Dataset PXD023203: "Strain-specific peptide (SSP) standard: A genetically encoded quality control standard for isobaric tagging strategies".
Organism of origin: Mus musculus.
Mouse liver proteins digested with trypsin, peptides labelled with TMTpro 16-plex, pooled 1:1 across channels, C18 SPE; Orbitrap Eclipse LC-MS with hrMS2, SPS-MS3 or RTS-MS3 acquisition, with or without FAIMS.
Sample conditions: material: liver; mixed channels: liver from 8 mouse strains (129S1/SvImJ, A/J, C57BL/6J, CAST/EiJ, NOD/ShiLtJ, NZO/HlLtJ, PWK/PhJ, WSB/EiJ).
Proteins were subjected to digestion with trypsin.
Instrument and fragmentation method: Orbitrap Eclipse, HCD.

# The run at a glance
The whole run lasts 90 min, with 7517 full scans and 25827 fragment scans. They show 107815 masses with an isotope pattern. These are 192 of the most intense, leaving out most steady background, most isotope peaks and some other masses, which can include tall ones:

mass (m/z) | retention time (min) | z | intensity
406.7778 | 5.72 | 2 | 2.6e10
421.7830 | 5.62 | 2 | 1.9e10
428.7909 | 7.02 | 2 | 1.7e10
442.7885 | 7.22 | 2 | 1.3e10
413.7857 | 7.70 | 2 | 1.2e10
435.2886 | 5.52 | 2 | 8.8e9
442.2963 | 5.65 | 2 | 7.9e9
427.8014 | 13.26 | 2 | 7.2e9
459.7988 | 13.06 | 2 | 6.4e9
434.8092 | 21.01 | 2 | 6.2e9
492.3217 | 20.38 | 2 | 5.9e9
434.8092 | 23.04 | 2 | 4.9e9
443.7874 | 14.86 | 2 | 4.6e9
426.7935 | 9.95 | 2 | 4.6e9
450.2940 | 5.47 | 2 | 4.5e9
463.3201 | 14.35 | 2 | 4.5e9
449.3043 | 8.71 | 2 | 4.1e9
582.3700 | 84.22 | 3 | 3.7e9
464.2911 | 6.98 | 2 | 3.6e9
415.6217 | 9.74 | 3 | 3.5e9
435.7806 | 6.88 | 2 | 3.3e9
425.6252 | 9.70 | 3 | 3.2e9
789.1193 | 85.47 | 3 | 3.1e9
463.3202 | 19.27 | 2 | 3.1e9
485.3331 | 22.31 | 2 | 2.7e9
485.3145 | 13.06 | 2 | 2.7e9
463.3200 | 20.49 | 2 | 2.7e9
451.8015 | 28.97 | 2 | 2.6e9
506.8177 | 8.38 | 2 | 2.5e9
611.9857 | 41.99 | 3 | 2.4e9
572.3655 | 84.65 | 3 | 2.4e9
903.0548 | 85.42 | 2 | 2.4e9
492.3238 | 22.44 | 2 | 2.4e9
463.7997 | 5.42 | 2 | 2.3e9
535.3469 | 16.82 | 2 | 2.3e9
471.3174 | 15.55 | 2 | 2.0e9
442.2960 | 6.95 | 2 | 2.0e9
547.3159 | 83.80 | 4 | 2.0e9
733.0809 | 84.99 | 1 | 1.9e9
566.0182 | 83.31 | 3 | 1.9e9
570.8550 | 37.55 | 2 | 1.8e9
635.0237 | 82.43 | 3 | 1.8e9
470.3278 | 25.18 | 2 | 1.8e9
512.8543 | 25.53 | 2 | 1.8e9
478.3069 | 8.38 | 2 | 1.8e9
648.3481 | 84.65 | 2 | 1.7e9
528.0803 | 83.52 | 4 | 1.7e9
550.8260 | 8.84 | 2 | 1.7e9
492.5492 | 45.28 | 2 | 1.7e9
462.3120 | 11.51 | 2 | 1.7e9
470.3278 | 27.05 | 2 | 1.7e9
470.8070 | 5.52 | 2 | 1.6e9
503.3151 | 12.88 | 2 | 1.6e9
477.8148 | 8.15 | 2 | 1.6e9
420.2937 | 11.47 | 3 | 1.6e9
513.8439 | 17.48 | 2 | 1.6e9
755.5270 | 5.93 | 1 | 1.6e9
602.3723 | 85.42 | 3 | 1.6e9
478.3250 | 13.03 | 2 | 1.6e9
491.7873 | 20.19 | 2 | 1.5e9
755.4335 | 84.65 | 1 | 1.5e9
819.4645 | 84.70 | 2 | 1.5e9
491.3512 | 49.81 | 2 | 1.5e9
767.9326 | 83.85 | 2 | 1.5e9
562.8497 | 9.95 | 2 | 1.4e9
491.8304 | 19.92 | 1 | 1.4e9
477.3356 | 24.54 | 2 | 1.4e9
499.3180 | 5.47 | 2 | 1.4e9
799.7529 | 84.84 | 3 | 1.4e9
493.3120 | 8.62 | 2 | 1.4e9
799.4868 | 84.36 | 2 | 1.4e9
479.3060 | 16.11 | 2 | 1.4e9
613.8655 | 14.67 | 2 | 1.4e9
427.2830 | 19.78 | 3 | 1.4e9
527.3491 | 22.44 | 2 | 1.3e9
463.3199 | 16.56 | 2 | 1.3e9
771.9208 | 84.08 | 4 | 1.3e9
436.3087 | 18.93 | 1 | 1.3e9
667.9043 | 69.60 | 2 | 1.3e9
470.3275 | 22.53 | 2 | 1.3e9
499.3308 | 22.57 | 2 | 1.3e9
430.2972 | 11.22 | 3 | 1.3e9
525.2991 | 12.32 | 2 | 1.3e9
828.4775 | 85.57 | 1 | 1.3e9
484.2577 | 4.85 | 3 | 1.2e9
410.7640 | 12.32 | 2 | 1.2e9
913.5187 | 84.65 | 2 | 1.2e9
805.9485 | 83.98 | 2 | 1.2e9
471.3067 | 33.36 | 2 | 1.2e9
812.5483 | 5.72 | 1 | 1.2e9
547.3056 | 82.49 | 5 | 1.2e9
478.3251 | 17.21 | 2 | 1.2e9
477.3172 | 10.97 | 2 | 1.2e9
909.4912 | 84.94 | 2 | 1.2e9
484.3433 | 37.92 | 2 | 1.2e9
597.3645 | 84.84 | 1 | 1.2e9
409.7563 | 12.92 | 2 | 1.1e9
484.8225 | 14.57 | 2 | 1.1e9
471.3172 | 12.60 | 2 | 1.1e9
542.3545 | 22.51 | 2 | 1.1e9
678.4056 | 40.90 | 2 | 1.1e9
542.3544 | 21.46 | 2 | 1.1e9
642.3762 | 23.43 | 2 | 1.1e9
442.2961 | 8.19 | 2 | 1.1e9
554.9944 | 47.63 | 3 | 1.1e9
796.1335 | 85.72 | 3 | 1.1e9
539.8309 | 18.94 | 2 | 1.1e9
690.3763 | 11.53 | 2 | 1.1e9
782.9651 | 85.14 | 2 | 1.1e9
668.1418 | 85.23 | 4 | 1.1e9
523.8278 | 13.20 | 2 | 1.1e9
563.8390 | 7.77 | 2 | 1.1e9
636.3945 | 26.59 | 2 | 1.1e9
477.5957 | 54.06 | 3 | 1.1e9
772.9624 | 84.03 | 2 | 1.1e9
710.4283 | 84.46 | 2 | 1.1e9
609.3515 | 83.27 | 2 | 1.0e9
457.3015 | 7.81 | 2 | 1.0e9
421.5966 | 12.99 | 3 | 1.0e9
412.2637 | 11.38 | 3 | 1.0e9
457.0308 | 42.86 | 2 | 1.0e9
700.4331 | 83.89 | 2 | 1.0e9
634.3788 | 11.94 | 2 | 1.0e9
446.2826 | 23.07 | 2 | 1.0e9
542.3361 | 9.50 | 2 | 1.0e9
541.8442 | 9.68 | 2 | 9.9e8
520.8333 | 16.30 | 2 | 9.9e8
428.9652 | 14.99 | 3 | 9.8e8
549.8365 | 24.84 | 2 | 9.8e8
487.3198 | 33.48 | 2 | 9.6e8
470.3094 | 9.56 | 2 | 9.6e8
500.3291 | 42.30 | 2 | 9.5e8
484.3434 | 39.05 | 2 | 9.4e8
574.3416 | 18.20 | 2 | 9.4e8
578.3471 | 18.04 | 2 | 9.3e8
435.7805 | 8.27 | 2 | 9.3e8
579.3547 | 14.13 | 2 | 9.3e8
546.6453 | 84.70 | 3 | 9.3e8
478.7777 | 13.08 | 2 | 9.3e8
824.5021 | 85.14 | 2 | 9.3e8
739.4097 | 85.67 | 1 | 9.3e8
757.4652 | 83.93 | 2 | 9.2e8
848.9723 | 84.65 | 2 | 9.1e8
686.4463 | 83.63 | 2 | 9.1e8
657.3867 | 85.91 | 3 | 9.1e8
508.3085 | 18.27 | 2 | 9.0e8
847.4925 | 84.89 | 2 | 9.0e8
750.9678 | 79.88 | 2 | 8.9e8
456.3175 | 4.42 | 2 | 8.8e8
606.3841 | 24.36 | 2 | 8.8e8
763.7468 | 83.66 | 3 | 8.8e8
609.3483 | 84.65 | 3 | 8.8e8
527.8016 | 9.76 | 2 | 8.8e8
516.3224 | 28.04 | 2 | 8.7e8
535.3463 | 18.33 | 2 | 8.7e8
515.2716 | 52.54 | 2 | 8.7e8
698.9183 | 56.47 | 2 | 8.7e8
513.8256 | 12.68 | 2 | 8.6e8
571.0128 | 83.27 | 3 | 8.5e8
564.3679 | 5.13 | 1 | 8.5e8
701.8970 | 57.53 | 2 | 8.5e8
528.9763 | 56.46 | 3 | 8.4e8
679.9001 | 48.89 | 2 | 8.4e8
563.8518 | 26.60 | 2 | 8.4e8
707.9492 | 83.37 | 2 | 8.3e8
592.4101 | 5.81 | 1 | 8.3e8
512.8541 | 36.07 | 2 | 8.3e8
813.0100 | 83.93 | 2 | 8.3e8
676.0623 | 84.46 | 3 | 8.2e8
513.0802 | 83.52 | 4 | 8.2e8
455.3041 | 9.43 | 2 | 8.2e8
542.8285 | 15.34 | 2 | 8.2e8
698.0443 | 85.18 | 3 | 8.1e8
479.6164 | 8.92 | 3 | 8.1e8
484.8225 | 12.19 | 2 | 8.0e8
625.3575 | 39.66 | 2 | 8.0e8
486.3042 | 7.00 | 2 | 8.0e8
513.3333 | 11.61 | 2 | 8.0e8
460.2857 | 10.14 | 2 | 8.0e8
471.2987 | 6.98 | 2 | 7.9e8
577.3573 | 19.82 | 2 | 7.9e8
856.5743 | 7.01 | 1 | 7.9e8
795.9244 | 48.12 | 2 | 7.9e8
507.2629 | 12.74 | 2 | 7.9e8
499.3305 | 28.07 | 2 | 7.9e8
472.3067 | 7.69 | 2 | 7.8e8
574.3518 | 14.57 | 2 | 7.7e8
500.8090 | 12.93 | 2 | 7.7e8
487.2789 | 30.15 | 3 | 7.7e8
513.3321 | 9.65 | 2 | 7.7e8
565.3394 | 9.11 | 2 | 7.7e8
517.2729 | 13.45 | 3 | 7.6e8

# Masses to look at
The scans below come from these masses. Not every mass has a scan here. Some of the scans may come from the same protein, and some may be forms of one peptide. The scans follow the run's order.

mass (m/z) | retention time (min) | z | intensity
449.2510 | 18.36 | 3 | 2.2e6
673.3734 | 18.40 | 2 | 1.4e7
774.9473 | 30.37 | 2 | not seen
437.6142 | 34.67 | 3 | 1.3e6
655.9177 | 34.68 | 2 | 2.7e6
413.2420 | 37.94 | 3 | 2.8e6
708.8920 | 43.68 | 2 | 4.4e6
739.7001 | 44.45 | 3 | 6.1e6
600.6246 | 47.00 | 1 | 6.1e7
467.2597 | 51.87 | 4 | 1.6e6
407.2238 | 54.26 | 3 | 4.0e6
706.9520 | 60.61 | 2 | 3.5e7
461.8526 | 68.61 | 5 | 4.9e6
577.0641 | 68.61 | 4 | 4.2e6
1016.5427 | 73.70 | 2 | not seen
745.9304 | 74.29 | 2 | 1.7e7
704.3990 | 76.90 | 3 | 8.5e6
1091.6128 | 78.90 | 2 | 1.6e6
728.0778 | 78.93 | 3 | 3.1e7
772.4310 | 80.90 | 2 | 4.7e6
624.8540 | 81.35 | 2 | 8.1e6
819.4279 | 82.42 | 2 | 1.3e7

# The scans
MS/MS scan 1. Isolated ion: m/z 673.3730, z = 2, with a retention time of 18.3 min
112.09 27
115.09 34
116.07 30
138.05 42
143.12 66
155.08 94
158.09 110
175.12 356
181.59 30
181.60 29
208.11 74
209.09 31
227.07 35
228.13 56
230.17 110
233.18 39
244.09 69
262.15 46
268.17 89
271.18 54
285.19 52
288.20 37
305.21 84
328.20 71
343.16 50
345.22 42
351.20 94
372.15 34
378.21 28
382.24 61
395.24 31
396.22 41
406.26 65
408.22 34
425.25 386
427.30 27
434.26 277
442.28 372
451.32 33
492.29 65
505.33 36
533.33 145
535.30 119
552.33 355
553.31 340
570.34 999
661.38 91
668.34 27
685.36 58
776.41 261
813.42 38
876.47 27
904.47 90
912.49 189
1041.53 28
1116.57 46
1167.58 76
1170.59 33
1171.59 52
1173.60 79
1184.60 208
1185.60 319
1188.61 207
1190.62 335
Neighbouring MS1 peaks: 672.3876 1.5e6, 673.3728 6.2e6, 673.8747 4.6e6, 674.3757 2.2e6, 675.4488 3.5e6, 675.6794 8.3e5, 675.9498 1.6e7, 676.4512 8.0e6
Peptide: (+304.21)-EVQDQPGLR (high, 99%)
Fragment ions:
112.09 27 immonium R-NH3
115.09 34 none
116.07 30 none
138.05 42 none
143.12 66 none
155.08 94 int(PG)
158.09 110 y1-NH3
175.12 356 y1
181.59 30 none
181.60 29 none
208.11 74 none
209.09 31 none
227.07 35 none
228.13 56 int(VQ)
230.17 110 none
233.18 39 none
244.09 69 int(QD)
262.15 46 none
268.17 89 int(PGL)
271.18 54 y2-NH3
285.19 52 none
288.20 37 y2
305.21 84 cleaved tag
328.20 71 y3-NH3
343.16 50 int(VQD)
345.22 42 y3
351.20 94 none
372.15 34 int(QDQ)
378.21 28 none
382.24 61 none
395.24 31 none
396.22 41 int(QPGL)
406.26 65 a1
408.22 34 none
425.25 386 y4-NH3
427.30 27 none
434.26 277 b1
442.28 372 y4
451.32 33 none
492.29 65 none
505.33 36 a2
533.33 145 b2
535.30 119 none
552.33 355 none
553.31 340 y5-NH3
570.34 999 y5
661.38 91 b3
668.34 27 y6-NH3
685.36 58 y6
776.41 261 b4
813.42 38 y7
876.47 27 a5
904.47 90 b5
912.49 189 y8
1041.53 28 none
1116.57 46 none
1167.58 76 none
1170.59 33 none
1171.59 52 none
1173.60 79 none
1184.60 208 none
1185.60 319 none
1188.61 207 none
1190.62 335 none

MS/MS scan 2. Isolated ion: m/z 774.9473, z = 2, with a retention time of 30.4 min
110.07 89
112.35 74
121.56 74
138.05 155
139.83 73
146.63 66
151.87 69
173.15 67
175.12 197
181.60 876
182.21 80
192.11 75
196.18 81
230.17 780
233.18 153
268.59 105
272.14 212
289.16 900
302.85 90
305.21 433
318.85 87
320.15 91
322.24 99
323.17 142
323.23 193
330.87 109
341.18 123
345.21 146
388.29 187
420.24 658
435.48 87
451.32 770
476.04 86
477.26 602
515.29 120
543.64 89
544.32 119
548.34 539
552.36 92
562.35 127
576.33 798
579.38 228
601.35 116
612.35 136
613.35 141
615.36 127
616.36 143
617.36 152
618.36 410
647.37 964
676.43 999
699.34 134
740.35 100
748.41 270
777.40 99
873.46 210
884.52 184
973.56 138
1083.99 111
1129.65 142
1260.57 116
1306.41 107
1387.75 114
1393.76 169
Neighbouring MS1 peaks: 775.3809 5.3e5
Peptide: (+304.21)-DGVAEPPQK(+304.21) (high, 99%)
Fragment ions:
110.07 89 none
112.35 74 none
121.56 74 none
138.05 155 none
139.83 73 none
146.63 66 none
151.87 69 none
173.15 67 none
175.12 197 none
181.60 876 none
182.21 80 none
192.11 75 none
196.18 81 none
230.17 780 none
233.18 153 none
268.59 105 none
272.14 212 none
289.16 900 none
302.85 90 none
305.21 433 cleaved tag
318.85 87 none
320.15 91 none
322.24 99 none
323.17 142 int(PPQ)
323.23 193 none
330.87 109 none
341.18 123 none
345.21 146 none
388.29 187 none
420.24 658 b1
435.48 87 none
451.32 770 y1
476.04 86 none
477.26 602 b2
515.29 120 none
543.64 89 none
544.32 119 none
548.34 539 a3
552.36 92 none
562.35 127 y2-NH3
576.33 798 b3
579.38 228 y2
601.35 116 none
612.35 136 none
613.35 141 none
615.36 127 none
616.36 143 none
617.36 152 none
618.36 410 none
647.37 964 b4
676.43 999 y3
699.34 134 none
740.35 100 none
748.41 270 none
777.40 99 none
873.46 210 b6
884.52 184 y5-H2O
973.56 138 y6
1083.99 111 none
1129.65 142 y8
1260.57 116 none
1306.41 107 none
1387.75 114 none
1393.76 169 none

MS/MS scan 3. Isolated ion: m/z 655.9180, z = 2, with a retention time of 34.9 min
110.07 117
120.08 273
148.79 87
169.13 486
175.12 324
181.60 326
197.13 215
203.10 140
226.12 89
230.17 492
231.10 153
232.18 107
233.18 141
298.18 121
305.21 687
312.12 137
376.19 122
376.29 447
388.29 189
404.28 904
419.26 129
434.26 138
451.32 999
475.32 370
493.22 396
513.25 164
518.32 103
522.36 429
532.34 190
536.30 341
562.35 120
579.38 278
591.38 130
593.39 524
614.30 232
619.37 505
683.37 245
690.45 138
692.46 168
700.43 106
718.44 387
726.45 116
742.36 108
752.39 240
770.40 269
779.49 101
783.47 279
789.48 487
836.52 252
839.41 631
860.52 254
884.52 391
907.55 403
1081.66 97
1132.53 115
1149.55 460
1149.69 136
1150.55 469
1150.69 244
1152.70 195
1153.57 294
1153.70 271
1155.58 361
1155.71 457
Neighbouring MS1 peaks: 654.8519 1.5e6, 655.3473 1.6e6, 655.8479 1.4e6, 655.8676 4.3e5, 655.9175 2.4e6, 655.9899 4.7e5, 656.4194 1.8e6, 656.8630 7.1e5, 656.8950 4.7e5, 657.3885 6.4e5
Peptide: (+304.21)-VAGSVAAK(+304.21) (high, 99%)
Fragment ions:
110.07 117 none
120.08 273 none
148.79 87 none
169.13 486 none
175.12 324 none
181.60 326 none
197.13 215 none
203.10 140 none
226.12 89 none
230.17 492 none
231.10 153 none
232.18 107 none
233.18 141 none
298.18 121 none
305.21 687 cleaved tag
312.12 137 none
376.19 122 none
376.29 447 a1
388.29 189 none
404.28 904 b1
419.26 129 none
434.26 138 none
451.32 999 y1
475.32 370 b2
493.22 396 none
513.25 164 none
518.32 103 none
522.36 429 y2
532.34 190 b3
536.30 341 none
562.35 120 none
579.38 278 none
591.38 130 a4
593.39 524 y3
614.30 232 none
619.37 505 b4
683.37 245 none
690.45 138 a5
692.46 168 y4
700.43 106 b5-H2O
718.44 387 b5
726.45 116 none
742.36 108 none
752.39 240 none
770.40 269 none
779.49 101 y5
783.47 279 none
789.48 487 b6
836.52 252 y6
839.41 631 none
860.52 254 b7
884.52 391 none
907.55 403 y7
1081.66 97 none
1132.53 115 none
1149.55 460 none
1149.69 136 none
1150.55 469 none
1150.69 244 none
1152.70 195 none
1153.57 294 none
1153.70 271 none
1155.58 361 none
1155.71 457 none

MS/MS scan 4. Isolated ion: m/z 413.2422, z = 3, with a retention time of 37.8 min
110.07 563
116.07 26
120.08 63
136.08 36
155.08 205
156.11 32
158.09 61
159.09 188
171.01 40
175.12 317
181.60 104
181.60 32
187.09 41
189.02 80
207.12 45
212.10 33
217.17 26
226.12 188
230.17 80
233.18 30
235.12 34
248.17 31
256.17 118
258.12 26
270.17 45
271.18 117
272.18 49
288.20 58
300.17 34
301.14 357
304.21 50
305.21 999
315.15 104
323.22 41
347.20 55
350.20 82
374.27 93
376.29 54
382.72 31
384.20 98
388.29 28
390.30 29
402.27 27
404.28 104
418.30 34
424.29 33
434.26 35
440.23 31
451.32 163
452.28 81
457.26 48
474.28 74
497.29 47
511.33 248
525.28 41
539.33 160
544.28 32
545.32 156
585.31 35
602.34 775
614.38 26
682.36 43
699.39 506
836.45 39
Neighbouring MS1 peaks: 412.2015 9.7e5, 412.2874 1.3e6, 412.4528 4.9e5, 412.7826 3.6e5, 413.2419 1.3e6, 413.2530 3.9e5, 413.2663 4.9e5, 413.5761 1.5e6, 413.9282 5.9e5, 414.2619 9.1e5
Peptide: (+304.21)-PHPGAWLR (high, 99%)
Fragment ions:
110.07 563 immonium H
116.07 26 none
120.08 63 none
136.08 36 none
155.08 205 int(PG)
156.11 32 none
158.09 61 y1-NH3
159.09 188 immonium W
171.01 40 none
175.12 317 y1
181.60 104 none
181.60 32 none
187.09 41 none
189.02 80 none
207.12 45 int(HP-CO)
212.10 33 none
217.17 26 none
226.12 188 int(PGA)
230.17 80 none
233.18 30 none
235.12 34 int(HP)
248.17 31 none
256.17 118 none
258.12 26 int(AW)
270.17 45 b2^2+
271.18 117 y2-NH3
272.18 49 int(WL-CO)
288.20 58 y2
300.17 34 int(WL)
301.14 357 none
304.21 50 none
305.21 999 cleaved tag
315.15 104 int(GAW)
323.22 41 none
347.20 55 b4^2+
350.20 82 y6^2+
374.27 93 a1
376.29 54 none
382.72 31 b5^2+
384.20 98 none
388.29 28 none
390.30 29 none
402.27 27 b1
404.28 104 none
418.30 34 none
424.29 33 none
434.26 35 none
440.23 31 none
451.32 163 none
452.28 81 none
457.26 48 y3-NH3
474.28 74 y3
497.29 47 none
511.33 248 a2
525.28 41 int(PGAWL)
539.33 160 b2
544.28 32 none
545.32 156 y4
585.31 35 y5-NH3
602.34 775 y5
614.38 26 none
682.36 43 y6-NH3
699.39 506 y6
836.45 39 y7

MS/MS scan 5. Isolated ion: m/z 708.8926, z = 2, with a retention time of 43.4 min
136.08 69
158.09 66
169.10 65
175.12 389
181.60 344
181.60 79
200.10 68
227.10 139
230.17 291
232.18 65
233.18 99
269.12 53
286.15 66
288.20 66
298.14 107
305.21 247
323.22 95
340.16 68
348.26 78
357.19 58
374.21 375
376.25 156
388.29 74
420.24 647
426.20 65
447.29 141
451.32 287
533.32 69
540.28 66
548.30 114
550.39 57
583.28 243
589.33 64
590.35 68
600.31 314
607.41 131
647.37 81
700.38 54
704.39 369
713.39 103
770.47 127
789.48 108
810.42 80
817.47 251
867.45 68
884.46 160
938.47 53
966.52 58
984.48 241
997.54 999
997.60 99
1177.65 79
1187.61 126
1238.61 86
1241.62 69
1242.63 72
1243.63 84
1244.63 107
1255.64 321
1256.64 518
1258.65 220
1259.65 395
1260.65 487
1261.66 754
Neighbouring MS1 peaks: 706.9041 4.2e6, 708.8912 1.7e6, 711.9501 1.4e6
Peptide: (+304.21)-DLGNLPEAQR (high, 99%)
Fragment ions:
136.08 69 none
158.09 66 y1-NH3
169.10 65 none
175.12 389 y1
181.60 344 none
181.60 79 none
200.10 68 none
227.10 139 none
230.17 291 none
232.18 65 none
233.18 99 none
269.12 53 none
286.15 66 y2-NH3
288.20 66 none
298.14 107 int(PEA)
305.21 247 cleaved tag
323.22 95 none
340.16 68 none
348.26 78 none
357.19 58 y3-NH3
374.21 375 y3
376.25 156 none
388.29 74 none
420.24 647 b1
426.20 65 int(PEAQ)
447.29 141 none
451.32 287 none
533.32 69 b2
540.28 66 none
548.30 114 none
550.39 57 none
583.28 243 y5-NH3
589.33 64 none
590.35 68 b3
600.31 314 y5
607.41 131 none
647.37 81 none
700.38 54 precursor-NH3^2+
704.39 369 b4
713.39 103 y6
770.47 127 none
789.48 108 a5
810.42 80 none
817.47 251 b5
867.45 68 none
884.46 160 y8
938.47 53 none
966.52 58 none
984.48 241 none
997.54 999 y9
997.60 99 none
1177.65 79 none
1187.61 126 none
1238.61 86 none
1241.62 69 none
1242.63 72 none
1243.63 84 none
1244.63 107 none
1255.64 321 none
1256.64 518 none
1258.65 220 none
1259.65 395 none
1260.65 487 none
1261.66 754 none

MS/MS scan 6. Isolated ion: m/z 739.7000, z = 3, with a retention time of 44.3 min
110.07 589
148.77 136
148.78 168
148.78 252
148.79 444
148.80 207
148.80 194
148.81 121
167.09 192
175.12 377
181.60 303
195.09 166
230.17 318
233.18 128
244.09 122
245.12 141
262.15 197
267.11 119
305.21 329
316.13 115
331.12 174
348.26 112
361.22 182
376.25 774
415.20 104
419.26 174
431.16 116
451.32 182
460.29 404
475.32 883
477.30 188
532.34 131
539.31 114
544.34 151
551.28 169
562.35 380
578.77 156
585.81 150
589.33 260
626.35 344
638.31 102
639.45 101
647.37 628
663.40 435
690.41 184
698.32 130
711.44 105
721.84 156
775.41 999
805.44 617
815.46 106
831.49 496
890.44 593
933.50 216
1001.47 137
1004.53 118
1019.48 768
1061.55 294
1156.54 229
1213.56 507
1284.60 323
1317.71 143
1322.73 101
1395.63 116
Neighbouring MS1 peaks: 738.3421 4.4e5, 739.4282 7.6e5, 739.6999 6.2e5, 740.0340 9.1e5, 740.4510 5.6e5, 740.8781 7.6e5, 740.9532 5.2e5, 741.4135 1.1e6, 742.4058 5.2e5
Peptide: (+304.21)-AVSQDQAGHEDWEVVSR (high, 99%)
Fragment ions:
110.07 589 immonium H
148.77 136 none
148.78 168 none
148.78 252 none
148.79 444 none
148.80 207 none
148.80 194 none
148.81 121 none
167.09 192 int(GH-CO)
175.12 377 y1
181.60 303 none
195.09 166 int(GH)
230.17 318 none
233.18 128 none
244.09 122 int(QD)
245.12 141 y2-NH3
262.15 197 y2
267.11 119 int(HE)
305.21 329 cleaved tag
316.13 115 int(WE)
331.12 174 int(SQD)
348.26 112 a1
361.22 182 y3
376.25 774 b1
415.20 104 int(WEV)
419.26 174 none
431.16 116 int(EDW)
451.32 182 none
460.29 404 y4
475.32 883 b2
477.30 188 none
532.34 131 none
539.31 114 none
544.34 151 b3-H2O
551.28 169 none
562.35 380 b3
578.77 156 y9^2+
585.81 150 none
589.33 260 y5
626.35 344 none
638.31 102 none
639.45 101 none
647.37 628 none
663.40 435 none
690.41 184 b4
698.32 130 y12-NH3^2+
711.44 105 none
721.84 156 b11^2+
775.41 999 y6
805.44 617 b5
815.46 106 none
831.49 496 none
890.44 593 y7
933.50 216 b6
1001.47 137 y8-H2O
1004.53 118 b7
1019.48 768 y8
1061.55 294 b8
1156.54 229 y9
1213.56 507 y10
1284.60 323 y11
1317.71 143 none
1322.73 101 none
1395.63 116 y12-NH3

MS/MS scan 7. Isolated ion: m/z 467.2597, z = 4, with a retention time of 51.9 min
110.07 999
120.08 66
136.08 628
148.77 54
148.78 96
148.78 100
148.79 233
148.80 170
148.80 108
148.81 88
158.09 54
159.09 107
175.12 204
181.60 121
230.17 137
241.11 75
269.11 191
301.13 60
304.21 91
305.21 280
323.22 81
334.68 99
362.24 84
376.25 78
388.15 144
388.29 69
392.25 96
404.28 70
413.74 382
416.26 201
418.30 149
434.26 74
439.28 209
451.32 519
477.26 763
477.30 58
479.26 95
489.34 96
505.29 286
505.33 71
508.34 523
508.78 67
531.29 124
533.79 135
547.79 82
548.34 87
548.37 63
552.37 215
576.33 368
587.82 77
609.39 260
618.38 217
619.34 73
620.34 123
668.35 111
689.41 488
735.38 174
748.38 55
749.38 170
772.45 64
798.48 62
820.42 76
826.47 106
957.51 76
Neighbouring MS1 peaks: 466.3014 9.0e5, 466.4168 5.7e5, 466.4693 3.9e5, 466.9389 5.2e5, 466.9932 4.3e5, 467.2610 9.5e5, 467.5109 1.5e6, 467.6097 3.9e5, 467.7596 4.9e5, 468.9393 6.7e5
Peptide: (+304.21)-GDVLHMHYTGK(+304.21) (high, 99%)
Fragment ions:
110.07 999 immonium H
120.08 66 none
136.08 628 immonium Y
148.77 54 none
148.78 96 none
148.78 100 none
148.79 233 none
148.80 170 none
148.80 108 none
148.81 88 none
158.09 54 none
159.09 107 none
175.12 204 none
181.60 121 none
230.17 137 none
241.11 75 int(HM-CO)
269.11 191 int(HM)
301.13 60 int(HY)
304.21 91 none
305.21 280 cleaved tag
323.22 81 none
334.68 99 none
362.24 84 b1
376.25 78 none
388.15 144 none
388.29 69 none
392.25 96 none
404.28 70 none
413.74 382 b5^2+
416.26 201 none
418.30 149 none
434.26 74 none
439.28 209 none
451.32 519 y1
477.26 763 b2
477.30 58 none
479.26 95 b6^2+
489.34 96 none
505.29 286 none
505.33 71 none
508.34 523 y2
508.78 67 none
531.29 124 none
533.79 135 none
547.79 82 b7^2+
548.34 87 a3
548.37 63 none
552.37 215 none
576.33 368 b3
587.82 77 none
609.39 260 y3
618.38 217 none
619.34 73 none
620.34 123 none
668.35 111 none
689.41 488 b4
735.38 174 none
748.38 55 none
749.38 170 none
772.45 64 y4
798.48 62 a5
820.42 76 none
826.47 106 b5
957.51 76 b6

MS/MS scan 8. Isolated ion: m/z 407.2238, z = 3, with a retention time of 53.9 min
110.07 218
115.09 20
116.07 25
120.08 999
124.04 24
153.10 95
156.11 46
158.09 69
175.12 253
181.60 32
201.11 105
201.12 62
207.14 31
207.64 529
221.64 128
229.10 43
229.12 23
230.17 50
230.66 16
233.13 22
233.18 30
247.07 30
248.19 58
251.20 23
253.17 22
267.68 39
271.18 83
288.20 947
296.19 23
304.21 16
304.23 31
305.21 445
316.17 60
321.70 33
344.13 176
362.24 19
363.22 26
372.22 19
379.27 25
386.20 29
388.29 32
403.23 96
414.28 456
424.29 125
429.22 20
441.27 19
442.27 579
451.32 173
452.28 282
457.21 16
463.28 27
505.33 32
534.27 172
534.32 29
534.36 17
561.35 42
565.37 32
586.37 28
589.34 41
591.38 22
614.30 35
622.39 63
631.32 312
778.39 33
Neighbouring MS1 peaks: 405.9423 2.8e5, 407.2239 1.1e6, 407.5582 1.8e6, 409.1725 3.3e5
Peptide: (+304.21)-HFPMDLR (high, 99%)
Fragment ions:
110.07 218 immonium H
115.09 20 none
116.07 25 none
120.08 999 immonium F
124.04 24 none
153.10 95 none
156.11 46 none
158.09 69 y1-NH3
175.12 253 y1
181.60 32 none
201.11 105 int(PM-CO)
201.12 62 int(DL-CO)
207.14 31 none
207.64 529 none
221.64 128 b1^2+
229.10 43 int(PM)
229.12 23 int(DL)
230.17 50 none
230.66 16 none
233.13 22 none
233.18 30 none
247.07 30 int(MD)
248.19 58 none
251.20 23 none
253.17 22 none
267.68 39 none
271.18 83 y2-NH3
288.20 947 y2
296.19 23 none
304.21 16 none
304.23 31 none
305.21 445 cleaved tag
316.17 60 y5^2+
321.70 33 none
344.13 176 int(PMD)
362.24 19 none
363.22 26 none
372.22 19 none
379.27 25 none
386.20 29 y3-NH3
388.29 32 none
403.23 96 y3
414.28 456 a1
424.29 125 none
429.22 20 none
441.27 19 none
442.27 579 b1
451.32 173 none
452.28 282 none
457.21 16 int(PMDL)
463.28 27 none
505.33 32 none
534.27 172 y4
534.32 29 none
534.36 17 none
561.35 42 a2
565.37 32 none
586.37 28 none
589.34 41 b2
591.38 22 none
614.30 35 y5-NH3
622.39 63 none
631.32 312 y5
778.39 33 y6

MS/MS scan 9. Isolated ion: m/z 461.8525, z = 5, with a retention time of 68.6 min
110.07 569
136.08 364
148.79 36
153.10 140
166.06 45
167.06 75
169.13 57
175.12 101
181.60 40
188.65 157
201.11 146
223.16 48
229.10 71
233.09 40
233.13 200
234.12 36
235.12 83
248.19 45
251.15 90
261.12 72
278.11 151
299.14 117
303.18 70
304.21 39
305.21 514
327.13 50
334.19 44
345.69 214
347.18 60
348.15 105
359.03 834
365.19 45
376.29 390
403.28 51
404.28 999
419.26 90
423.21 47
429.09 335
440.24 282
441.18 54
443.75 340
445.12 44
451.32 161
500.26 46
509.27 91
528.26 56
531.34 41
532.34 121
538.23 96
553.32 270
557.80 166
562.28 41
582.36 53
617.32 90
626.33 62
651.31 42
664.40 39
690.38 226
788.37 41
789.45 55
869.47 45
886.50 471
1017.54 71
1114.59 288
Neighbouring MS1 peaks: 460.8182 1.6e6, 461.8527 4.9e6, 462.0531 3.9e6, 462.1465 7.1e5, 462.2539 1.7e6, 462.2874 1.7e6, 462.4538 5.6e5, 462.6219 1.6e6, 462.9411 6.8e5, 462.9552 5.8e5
Peptide: (+304.21)-VPYYNIHPMPVHLHQR (high, 99%)
Fragment ions:
110.07 569 immonium H
136.08 364 immonium Y
148.79 36 none
153.10 140 none
166.06 45 none
167.06 75 none
169.13 57 none
175.12 101 y1
181.60 40 none
188.65 157 none
201.11 146 int(PM-CO)
223.16 48 int(IH-CO)
229.10 71 int(PM)
233.09 40 none
233.13 200 int(PY-CO)
234.12 36 none
235.12 83 int(HP)
248.19 45 none
251.15 90 int(IH)
261.12 72 int(PY)
278.11 151 int(YN)
299.14 117 int(YY-CO)
303.18 70 y2
304.21 39 none
305.21 514 cleaved tag
327.13 50 int(YY)
334.19 44 int(PVH)
345.69 214 y5^2+
347.18 60 none
348.15 105 none
359.03 834 none
365.19 45 int(NIH)
376.29 390 a1
403.28 51 none
404.28 999 b1
419.26 90 none
423.21 47 y3-NH3
429.09 335 none
440.24 282 y3
441.18 54 int(YYN)
443.75 340 y7^2+
445.12 44 none
451.32 161 none
500.26 46 none
509.27 91 y8^2+
528.26 56 int(YNIH)
531.34 41 none
532.34 121 none
538.23 96 int(PYYN)
553.32 270 y4
557.80 166 y9^2+
562.28 41 int(PMPVH)
582.36 53 none
617.32 90 none
626.33 62 y10^2+
651.31 42 int(PYYNI)
664.40 39 b3
690.38 226 y5
788.37 41 int(PYYNIH)
789.45 55 y6
869.47 45 y7-NH3
886.50 471 y7
1017.54 71 y8
1114.59 288 y9

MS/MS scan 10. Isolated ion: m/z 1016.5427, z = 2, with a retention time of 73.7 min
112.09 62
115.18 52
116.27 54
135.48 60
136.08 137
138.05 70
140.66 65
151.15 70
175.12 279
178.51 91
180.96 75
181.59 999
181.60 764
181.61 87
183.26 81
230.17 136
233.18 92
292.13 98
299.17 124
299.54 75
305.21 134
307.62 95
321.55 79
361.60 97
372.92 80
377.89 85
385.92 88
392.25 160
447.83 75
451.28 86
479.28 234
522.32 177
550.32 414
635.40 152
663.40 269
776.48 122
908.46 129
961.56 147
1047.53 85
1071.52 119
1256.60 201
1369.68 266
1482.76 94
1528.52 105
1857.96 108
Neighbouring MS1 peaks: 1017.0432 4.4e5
Peptide: (+304.21)-SSAILGQYQAYSGQVR (high, 99%)
Fragment ions:
112.09 62 immonium R-NH3
115.18 52 none
116.27 54 none
135.48 60 none
136.08 137 immonium Y
138.05 70 none
140.66 65 none
151.15 70 none
175.12 279 y1
178.51 91 none
180.96 75 none
181.59 999 none
181.60 764 none
181.61 87 none
183.26 81 none
230.17 136 none
233.18 92 none
292.13 98 int(QY)
299.17 124 int(LGQ)
299.54 75 none
305.21 134 cleaved tag
307.62 95 none
321.55 79 none
361.60 97 none
372.92 80 none
377.89 85 none
385.92 88 none
392.25 160 b1
447.83 75 none
451.28 86 a2
479.28 234 b2
522.32 177 a3
550.32 414 b3
635.40 152 a4
663.40 269 b4
776.48 122 b5
908.46 129 y8
961.56 147 b7
1047.53 85 none
1071.52 119 y9
1256.60 201 y11
1369.68 266 y12
1482.76 94 y13
1528.52 105 none
1857.96 108 b15

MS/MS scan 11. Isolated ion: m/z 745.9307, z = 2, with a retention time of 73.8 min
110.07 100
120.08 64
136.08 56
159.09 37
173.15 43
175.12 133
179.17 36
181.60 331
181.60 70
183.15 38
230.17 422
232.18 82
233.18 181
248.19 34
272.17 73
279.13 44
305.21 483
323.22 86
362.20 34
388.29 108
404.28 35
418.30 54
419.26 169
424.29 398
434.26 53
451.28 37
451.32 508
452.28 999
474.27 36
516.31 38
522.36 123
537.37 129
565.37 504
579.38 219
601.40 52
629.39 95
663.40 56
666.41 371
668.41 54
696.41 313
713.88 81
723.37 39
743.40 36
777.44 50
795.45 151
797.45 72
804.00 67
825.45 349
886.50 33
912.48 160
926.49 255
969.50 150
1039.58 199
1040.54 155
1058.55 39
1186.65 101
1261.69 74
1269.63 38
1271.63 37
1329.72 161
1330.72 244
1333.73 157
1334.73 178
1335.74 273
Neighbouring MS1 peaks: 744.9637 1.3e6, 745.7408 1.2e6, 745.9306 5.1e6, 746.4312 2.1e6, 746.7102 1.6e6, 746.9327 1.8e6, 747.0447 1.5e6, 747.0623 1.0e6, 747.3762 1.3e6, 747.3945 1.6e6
Peptide: (+304.21)-FIMESGAK(+304.21) (high, 99%)
Fragment ions:
110.07 100 none
120.08 64 immonium F
136.08 56 none
159.09 37 none
173.15 43 none
175.12 133 none
179.17 36 none
181.60 331 none
181.60 70 none
183.15 38 none
230.17 422 none
232.18 82 none
233.18 181 none
248.19 34 none
272.17 73 none
279.13 44 none
305.21 483 cleaved tag
323.22 86 none
362.20 34 none
388.29 108 none
404.28 35 none
418.30 54 none
419.26 169 none
424.29 398 a1
434.26 53 none
451.28 37 none
451.32 508 y1
452.28 999 b1
474.27 36 none
516.31 38 none
522.36 123 y2
537.37 129 a2
565.37 504 b2
579.38 219 y3
601.40 52 none
629.39 95 none
663.40 56 none
666.41 371 y4
668.41 54 a3
696.41 313 b3
713.88 81 none
723.37 39 none
743.40 36 none
777.44 50 y5-H2O
795.45 151 y5
797.45 72 a4
804.00 67 none
825.45 349 b4
886.50 33 none
912.48 160 b5
926.49 255 y6
969.50 150 b6
1039.58 199 y7
1040.54 155 b7
1058.55 39 none
1186.65 101 none
1261.69 74 none
1269.63 38 none
1271.63 37 none
1329.72 161 none
1330.72 244 none
1333.73 157 none
1334.73 178 none
1335.74 273 none

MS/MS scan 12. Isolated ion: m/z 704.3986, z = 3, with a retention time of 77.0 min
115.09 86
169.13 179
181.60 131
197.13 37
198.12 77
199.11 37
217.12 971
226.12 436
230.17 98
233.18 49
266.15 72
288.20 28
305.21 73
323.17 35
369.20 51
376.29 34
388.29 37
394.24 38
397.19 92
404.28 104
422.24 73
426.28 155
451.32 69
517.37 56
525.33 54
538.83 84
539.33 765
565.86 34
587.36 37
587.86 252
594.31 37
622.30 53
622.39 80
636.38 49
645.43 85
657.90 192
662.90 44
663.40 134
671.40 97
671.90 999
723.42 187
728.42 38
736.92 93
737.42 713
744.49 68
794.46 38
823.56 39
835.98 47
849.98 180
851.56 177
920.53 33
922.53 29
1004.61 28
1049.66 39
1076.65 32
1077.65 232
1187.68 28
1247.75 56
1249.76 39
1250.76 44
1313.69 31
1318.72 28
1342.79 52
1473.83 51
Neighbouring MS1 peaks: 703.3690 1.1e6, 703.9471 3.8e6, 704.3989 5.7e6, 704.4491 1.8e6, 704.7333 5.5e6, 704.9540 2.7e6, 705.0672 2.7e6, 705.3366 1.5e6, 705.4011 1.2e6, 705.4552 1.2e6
Peptide: (+304.21)-GGK(+304.21)PEPPAMPQPVPT (high, 99%)
Fragment ions:
115.09 86 none
169.13 179 int(PV-CO)
181.60 131 none
197.13 37 int(PV)
198.12 77 int(PQ-CO)
199.11 37 y2-H2O
217.12 971 y2
226.12 436 int(PQ)
230.17 98 none
233.18 49 none
266.15 72 int(PPA)
288.20 28 none
305.21 73 cleaved tag
323.17 35 int(PQP)
369.20 51 none
376.29 34 none
388.29 37 none
394.24 38 none
397.19 92 int(PPAM)
404.28 104 none
422.24 73 int(PQPV)
426.28 155 b3^2+
451.32 69 none
517.37 56 none
525.33 54 none
538.83 84 none
539.33 765 b5^2+
565.86 34 none
587.36 37 none
587.86 252 b6^2+
594.31 37 none
622.30 53 int(PPAMPQ)
622.39 80 none
636.38 49 b7^2+
645.43 85 none
657.90 192 none
662.90 44 b8-H2O^2+
663.40 134 none
671.40 97 none
671.90 999 b8^2+
723.42 187 none
728.42 38 b9-H2O^2+
736.92 93 none
737.42 713 b9^2+
744.49 68 none
794.46 38 none
823.56 39 a3
835.98 47 none
849.98 180 b11^2+
851.56 177 b3
920.53 33 none
922.53 29 none
1004.61 28 none
1049.66 39 a5
1076.65 32 none
1077.65 232 b5
1187.68 28 none
1247.75 56 none
1249.76 39 none
1250.76 44 none
1313.69 31 none
1318.72 28 none
1342.79 52 b8
1473.83 51 b9

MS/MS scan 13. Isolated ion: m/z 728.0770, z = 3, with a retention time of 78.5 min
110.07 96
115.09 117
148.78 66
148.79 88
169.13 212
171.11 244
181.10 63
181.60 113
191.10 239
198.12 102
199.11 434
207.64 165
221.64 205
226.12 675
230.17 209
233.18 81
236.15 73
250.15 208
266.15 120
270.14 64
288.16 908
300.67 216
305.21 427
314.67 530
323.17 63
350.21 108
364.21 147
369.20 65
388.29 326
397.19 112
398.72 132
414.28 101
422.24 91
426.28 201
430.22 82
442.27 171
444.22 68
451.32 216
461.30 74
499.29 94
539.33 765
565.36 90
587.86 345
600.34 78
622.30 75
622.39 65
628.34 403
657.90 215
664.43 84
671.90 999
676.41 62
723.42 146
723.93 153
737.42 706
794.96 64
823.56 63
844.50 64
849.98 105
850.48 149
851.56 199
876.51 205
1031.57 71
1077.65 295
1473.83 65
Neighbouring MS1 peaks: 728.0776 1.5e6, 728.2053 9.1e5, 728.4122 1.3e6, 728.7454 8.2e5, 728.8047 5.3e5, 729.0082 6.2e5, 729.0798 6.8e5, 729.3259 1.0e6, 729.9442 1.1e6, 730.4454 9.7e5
Compared with scan 12, this peptide measures about 71.04 Da heavier. Recurring here: scan 12's b3^2+, b5, b5^2+, b6^2+, b8^2+, b9, b9^2+ and b11^2+. Shifted by that mass: that scan's y2 to 288.16 (y3 here).
Peptide: (+304.21)-GGK(+304.21)PEPPAMPQPVPTA (high, 99%)
Fragment ions:
110.07 96 none
115.09 117 none
148.78 66 none
148.79 88 none
169.13 212 none
171.11 244 none
181.10 63 none
181.60 113 none
191.10 239 y2
198.12 102 none
199.11 434 none
207.64 165 none
221.64 205 none
226.12 675 none
230.17 209 none
233.18 81 none
236.15 73 none
250.15 208 none
266.15 120 int(PPA)
270.14 64 y3-H2O
288.16 908 y3
300.67 216 none
305.21 427 cleaved tag
314.67 530 none
323.17 63 int(PQP)
350.21 108 none
364.21 147 none
369.20 65 none
388.29 326 none
397.19 112 int(PPAM)
398.72 132 none
414.28 101 none
422.24 91 int(PQPV)
426.28 201 b3^2+
430.22 82 none
442.27 171 none
444.22 68 none
451.32 216 none
461.30 74 none
499.29 94 none
539.33 765 b5^2+
565.36 90 none
587.86 345 b6^2+
600.34 78 none
622.30 75 int(PPAMPQ)
622.39 65 none
628.34 403 none
657.90 215 none
664.43 84 none
671.90 999 b8^2+
676.41 62 none
723.42 146 none
723.93 153 none
737.42 706 b9^2+
794.96 64 none
823.56 63 a3
844.50 64 none
849.98 105 b11^2+
850.48 149 b11^2+ isotope
851.56 199 b3
876.51 205 none
1031.57 71 none
1077.65 295 b5
1473.83 65 b9

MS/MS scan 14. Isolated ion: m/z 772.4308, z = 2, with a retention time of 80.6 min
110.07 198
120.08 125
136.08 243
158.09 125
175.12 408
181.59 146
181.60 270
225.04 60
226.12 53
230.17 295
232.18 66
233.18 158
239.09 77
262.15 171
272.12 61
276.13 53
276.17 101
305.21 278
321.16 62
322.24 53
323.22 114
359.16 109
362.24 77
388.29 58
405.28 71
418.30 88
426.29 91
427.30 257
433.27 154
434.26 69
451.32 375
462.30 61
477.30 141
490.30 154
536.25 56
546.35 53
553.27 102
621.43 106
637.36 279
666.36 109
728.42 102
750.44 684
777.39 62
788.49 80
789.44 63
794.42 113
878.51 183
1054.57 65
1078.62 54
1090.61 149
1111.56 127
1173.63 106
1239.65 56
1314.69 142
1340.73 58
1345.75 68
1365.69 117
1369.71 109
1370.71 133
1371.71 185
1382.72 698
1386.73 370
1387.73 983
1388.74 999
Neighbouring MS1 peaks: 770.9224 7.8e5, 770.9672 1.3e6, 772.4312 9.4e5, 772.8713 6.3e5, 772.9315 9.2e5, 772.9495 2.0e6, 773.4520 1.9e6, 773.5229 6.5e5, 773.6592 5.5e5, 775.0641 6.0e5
Peptide: (+304.21)-GQFLQLSQYR (high, 99%)
Fragment ions:
110.07 198 none
120.08 125 immonium F
136.08 243 immonium Y
158.09 125 y1-NH3
175.12 408 y1
181.59 146 none
181.60 270 none
225.04 60 none
226.12 53 none
230.17 295 none
232.18 66 none
233.18 158 none
239.09 77 none
262.15 171 none
272.12 61 none
276.13 53 none
276.17 101 none
305.21 278 cleaved tag
321.16 62 y2-NH3
322.24 53 none
323.22 114 none
359.16 109 none
362.24 77 b1
388.29 58 none
405.28 71 none
418.30 88 none
426.29 91 none
427.30 257 none
433.27 154 none
434.26 69 none
451.32 375 none
462.30 61 a2
477.30 141 none
490.30 154 b2
536.25 56 y4-NH3
546.35 53 none
553.27 102 y4
621.43 106 none
637.36 279 b3
666.36 109 y5
728.42 102 none
750.44 684 none
777.39 62 y6-NH3
788.49 80 none
789.44 63 none
794.42 113 y6
878.51 183 b5
1054.57 65 y8
1078.62 54 b7
1090.61 149 none
1111.56 127 none
1173.63 106 none
1239.65 56 none
1314.69 142 none
1340.73 58 none
1345.75 68 none
1365.69 117 none
1369.71 109 none
1370.71 133 none
1371.71 185 none
1382.72 698 none
1386.73 370 none
1387.73 983 none
1388.74 999 none

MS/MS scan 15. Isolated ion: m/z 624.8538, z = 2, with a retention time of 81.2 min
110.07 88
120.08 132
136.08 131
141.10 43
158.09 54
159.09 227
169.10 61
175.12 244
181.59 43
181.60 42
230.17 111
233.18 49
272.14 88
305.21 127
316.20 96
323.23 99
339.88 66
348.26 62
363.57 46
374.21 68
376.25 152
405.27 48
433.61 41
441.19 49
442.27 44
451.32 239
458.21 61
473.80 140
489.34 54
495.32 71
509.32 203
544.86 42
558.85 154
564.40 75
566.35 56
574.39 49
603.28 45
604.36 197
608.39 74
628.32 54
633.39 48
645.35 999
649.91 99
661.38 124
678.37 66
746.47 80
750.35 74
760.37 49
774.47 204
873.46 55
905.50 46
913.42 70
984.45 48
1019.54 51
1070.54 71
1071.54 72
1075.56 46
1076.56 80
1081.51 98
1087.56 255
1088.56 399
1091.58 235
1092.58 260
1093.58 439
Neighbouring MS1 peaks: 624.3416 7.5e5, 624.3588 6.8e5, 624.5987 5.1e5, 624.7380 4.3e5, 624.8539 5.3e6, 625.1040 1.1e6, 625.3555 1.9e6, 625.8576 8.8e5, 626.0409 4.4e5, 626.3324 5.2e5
Peptide: (+304.21)-ALDGLWNR (high, 99%)
Fragment ions:
110.07 88 none
120.08 132 none
136.08 131 none
141.10 43 none
158.09 54 y1-NH3
159.09 227 immonium W
169.10 61 none
175.12 244 y1
181.59 43 none
181.60 42 none
230.17 111 none
233.18 49 none
272.14 88 y2-NH3
305.21 127 cleaved tag
316.20 96 none
323.23 99 none
339.88 66 none
348.26 62 a1
363.57 46 none
374.21 68 none
376.25 152 b1
405.27 48 none
433.61 41 none
441.19 49 none
442.27 44 none
451.32 239 none
458.21 61 y3-NH3
473.80 140 none
489.34 54 b2
495.32 71 none
509.32 203 none
544.86 42 none
558.85 154 none
564.40 75 none
566.35 56 none
574.39 49 none
603.28 45 none
604.36 197 b3
608.39 74 none
628.32 54 y5-NH3
633.39 48 a4
645.35 999 y5
649.91 99 none
661.38 124 b4
678.37 66 none
746.47 80 a5
750.35 74 none
760.37 49 y6
774.47 204 b5
873.46 55 y7
905.50 46 none
913.42 70 none
984.45 48 none
1019.54 51 none
1070.54 71 none
1071.54 72 none
1075.56 46 none
1076.56 80 none
1081.51 98 none
1087.56 255 none
1088.56 399 none
1091.58 235 none
1092.58 260 none
1093.58 439 none

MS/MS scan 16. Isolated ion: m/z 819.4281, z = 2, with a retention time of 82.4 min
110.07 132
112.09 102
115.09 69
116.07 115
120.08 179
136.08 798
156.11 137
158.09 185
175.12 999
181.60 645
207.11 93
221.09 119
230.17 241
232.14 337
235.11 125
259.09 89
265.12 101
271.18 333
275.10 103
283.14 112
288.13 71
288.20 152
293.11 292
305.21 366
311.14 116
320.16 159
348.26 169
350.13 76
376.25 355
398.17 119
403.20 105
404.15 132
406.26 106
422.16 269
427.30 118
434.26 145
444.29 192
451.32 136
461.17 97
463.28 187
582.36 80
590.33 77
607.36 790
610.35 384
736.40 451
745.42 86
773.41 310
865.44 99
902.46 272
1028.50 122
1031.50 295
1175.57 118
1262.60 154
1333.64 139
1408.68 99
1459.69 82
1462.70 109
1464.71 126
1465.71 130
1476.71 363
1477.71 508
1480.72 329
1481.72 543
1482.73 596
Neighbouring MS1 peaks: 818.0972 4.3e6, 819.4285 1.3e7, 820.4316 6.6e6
Peptide: (+304.21)-ASFYEEYGVIR (high, 99%)
Fragment ions:
110.07 132 none
112.09 102 immonium R-NH3
115.09 69 none
116.07 115 none
120.08 179 immonium F
136.08 798 immonium Y
156.11 137 none
158.09 185 y1-NH3
175.12 999 y1
181.60 645 none
207.11 93 int(SF-CO)
221.09 119 int(YG)
230.17 241 none
232.14 337 none
235.11 125 int(SF)
259.09 89 int(EE)
265.12 101 int(YE-CO)
271.18 333 y2-NH3
275.10 103 int(YE-H2O)
283.14 112 int(FY-CO)
288.13 71 none
288.20 152 y2
293.11 292 int(YE)
305.21 366 cleaved tag
311.14 116 int(FY)
320.16 159 int(YGV)
348.26 169 a1
350.13 76 int(EYG)
376.25 355 b1
398.17 119 int(SFY)
403.20 105 none
404.15 132 int(YEE-H2O)
406.26 106 none
422.16 269 int(YEE)
427.30 118 none
434.26 145 none
444.29 192 y4
451.32 136 none
461.17 97 none
463.28 187 b2
582.36 80 a3
590.33 77 y5-NH3
607.36 790 y5
610.35 384 b3
736.40 451 y6
745.42 86 a4
773.41 310 b4
865.44 99 y7
902.46 272 b5
1028.50 122 y8
1031.50 295 b6
1175.57 118 y9
1262.60 154 y10
1333.64 139 none
1408.68 99 none
1459.69 82 none
1462.70 109 none
1464.71 126 none
1465.71 130 none
1476.71 363 none
1477.71 508 none
1480.72 329 none
1481.72 543 none
1482.73 596 none

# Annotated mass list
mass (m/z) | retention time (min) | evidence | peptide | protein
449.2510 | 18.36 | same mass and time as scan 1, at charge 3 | (+304.21)-EVQDQPGLR | H6pd
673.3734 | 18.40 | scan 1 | (+304.21)-EVQDQPGLR | H6pd
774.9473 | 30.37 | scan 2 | (+304.21)-DGVAEPPQK(+304.21) | Stbd1
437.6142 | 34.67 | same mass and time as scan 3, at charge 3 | (+304.21)-VAGSVAAK(+304.21) | Stbd1
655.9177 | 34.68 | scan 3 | (+304.21)-VAGSVAAK(+304.21) | Stbd1
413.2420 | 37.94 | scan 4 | (+304.21)-PHPGAWLR | H6pd
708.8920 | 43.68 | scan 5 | (+304.21)-DLGNLPEAQR | Stbd1
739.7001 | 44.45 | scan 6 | (+304.21)-AVSQDQAGHEDWEVVSR | Stbd1
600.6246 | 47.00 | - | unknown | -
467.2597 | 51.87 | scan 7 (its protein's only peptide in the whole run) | (+304.21)-GDVLHMHYTGK(+304.21) | Fkbp2 (rests on one peptide)
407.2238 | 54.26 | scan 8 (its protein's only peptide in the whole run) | (+304.21)-HFPMDLR | Asgr2 (rests on one peptide)
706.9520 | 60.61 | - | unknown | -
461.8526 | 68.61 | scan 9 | (+304.21)-VPYYNIHPMPVHLHQR | H6pd
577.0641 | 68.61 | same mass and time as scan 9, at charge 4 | (+304.21)-VPYYNIHPMPVHLHQR | H6pd
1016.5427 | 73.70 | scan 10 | (+304.21)-SSAILGQYQAYSGQVR | H6pd
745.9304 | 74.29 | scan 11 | (+304.21)-FIMESGAK(+304.21) | Rps3
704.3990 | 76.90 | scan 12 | (+304.21)-GGK(+304.21)PEPPAMPQPVPT | Rps3
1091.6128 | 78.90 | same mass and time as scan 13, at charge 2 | (+304.21)-GGK(+304.21)PEPPAMPQPVPTA | Rps3
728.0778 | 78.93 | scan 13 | (+304.21)-GGK(+304.21)PEPPAMPQPVPTA | Rps3
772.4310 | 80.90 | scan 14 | (+304.21)-GQFLQLSQYR | H6pd
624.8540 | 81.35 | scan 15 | (+304.21)-ALDGLWNR | H6pd
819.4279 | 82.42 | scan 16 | (+304.21)-ASFYEEYGVIR | H6pd

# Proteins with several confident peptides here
- Scans 1, 4, 9, 10, 14, 15 and 16: 7 peptides of GDH/6PGL endoplasmic bifunctional protein (H6pd, Q8CFX1). These scans cover residues 97-106, 159-166, 221-228, 248-258, 303-318, 427-435 and 644-659 of its 789 residues.
- Scans 2, 3, 5 and 6: 4 peptides of Starch-binding domain-containing protein 1 (Stbd1, Q8C7E7). These scans cover residues 33-41, 92-101, 157-164 and 177-193 of its 338 residues.
- Scans 11, 12 and 13: 3 peptides of Small ribosomal subunit protein uS3 (Rps3, P62908). These scans cover residues 125-132 and 228-243 of its 243 residues.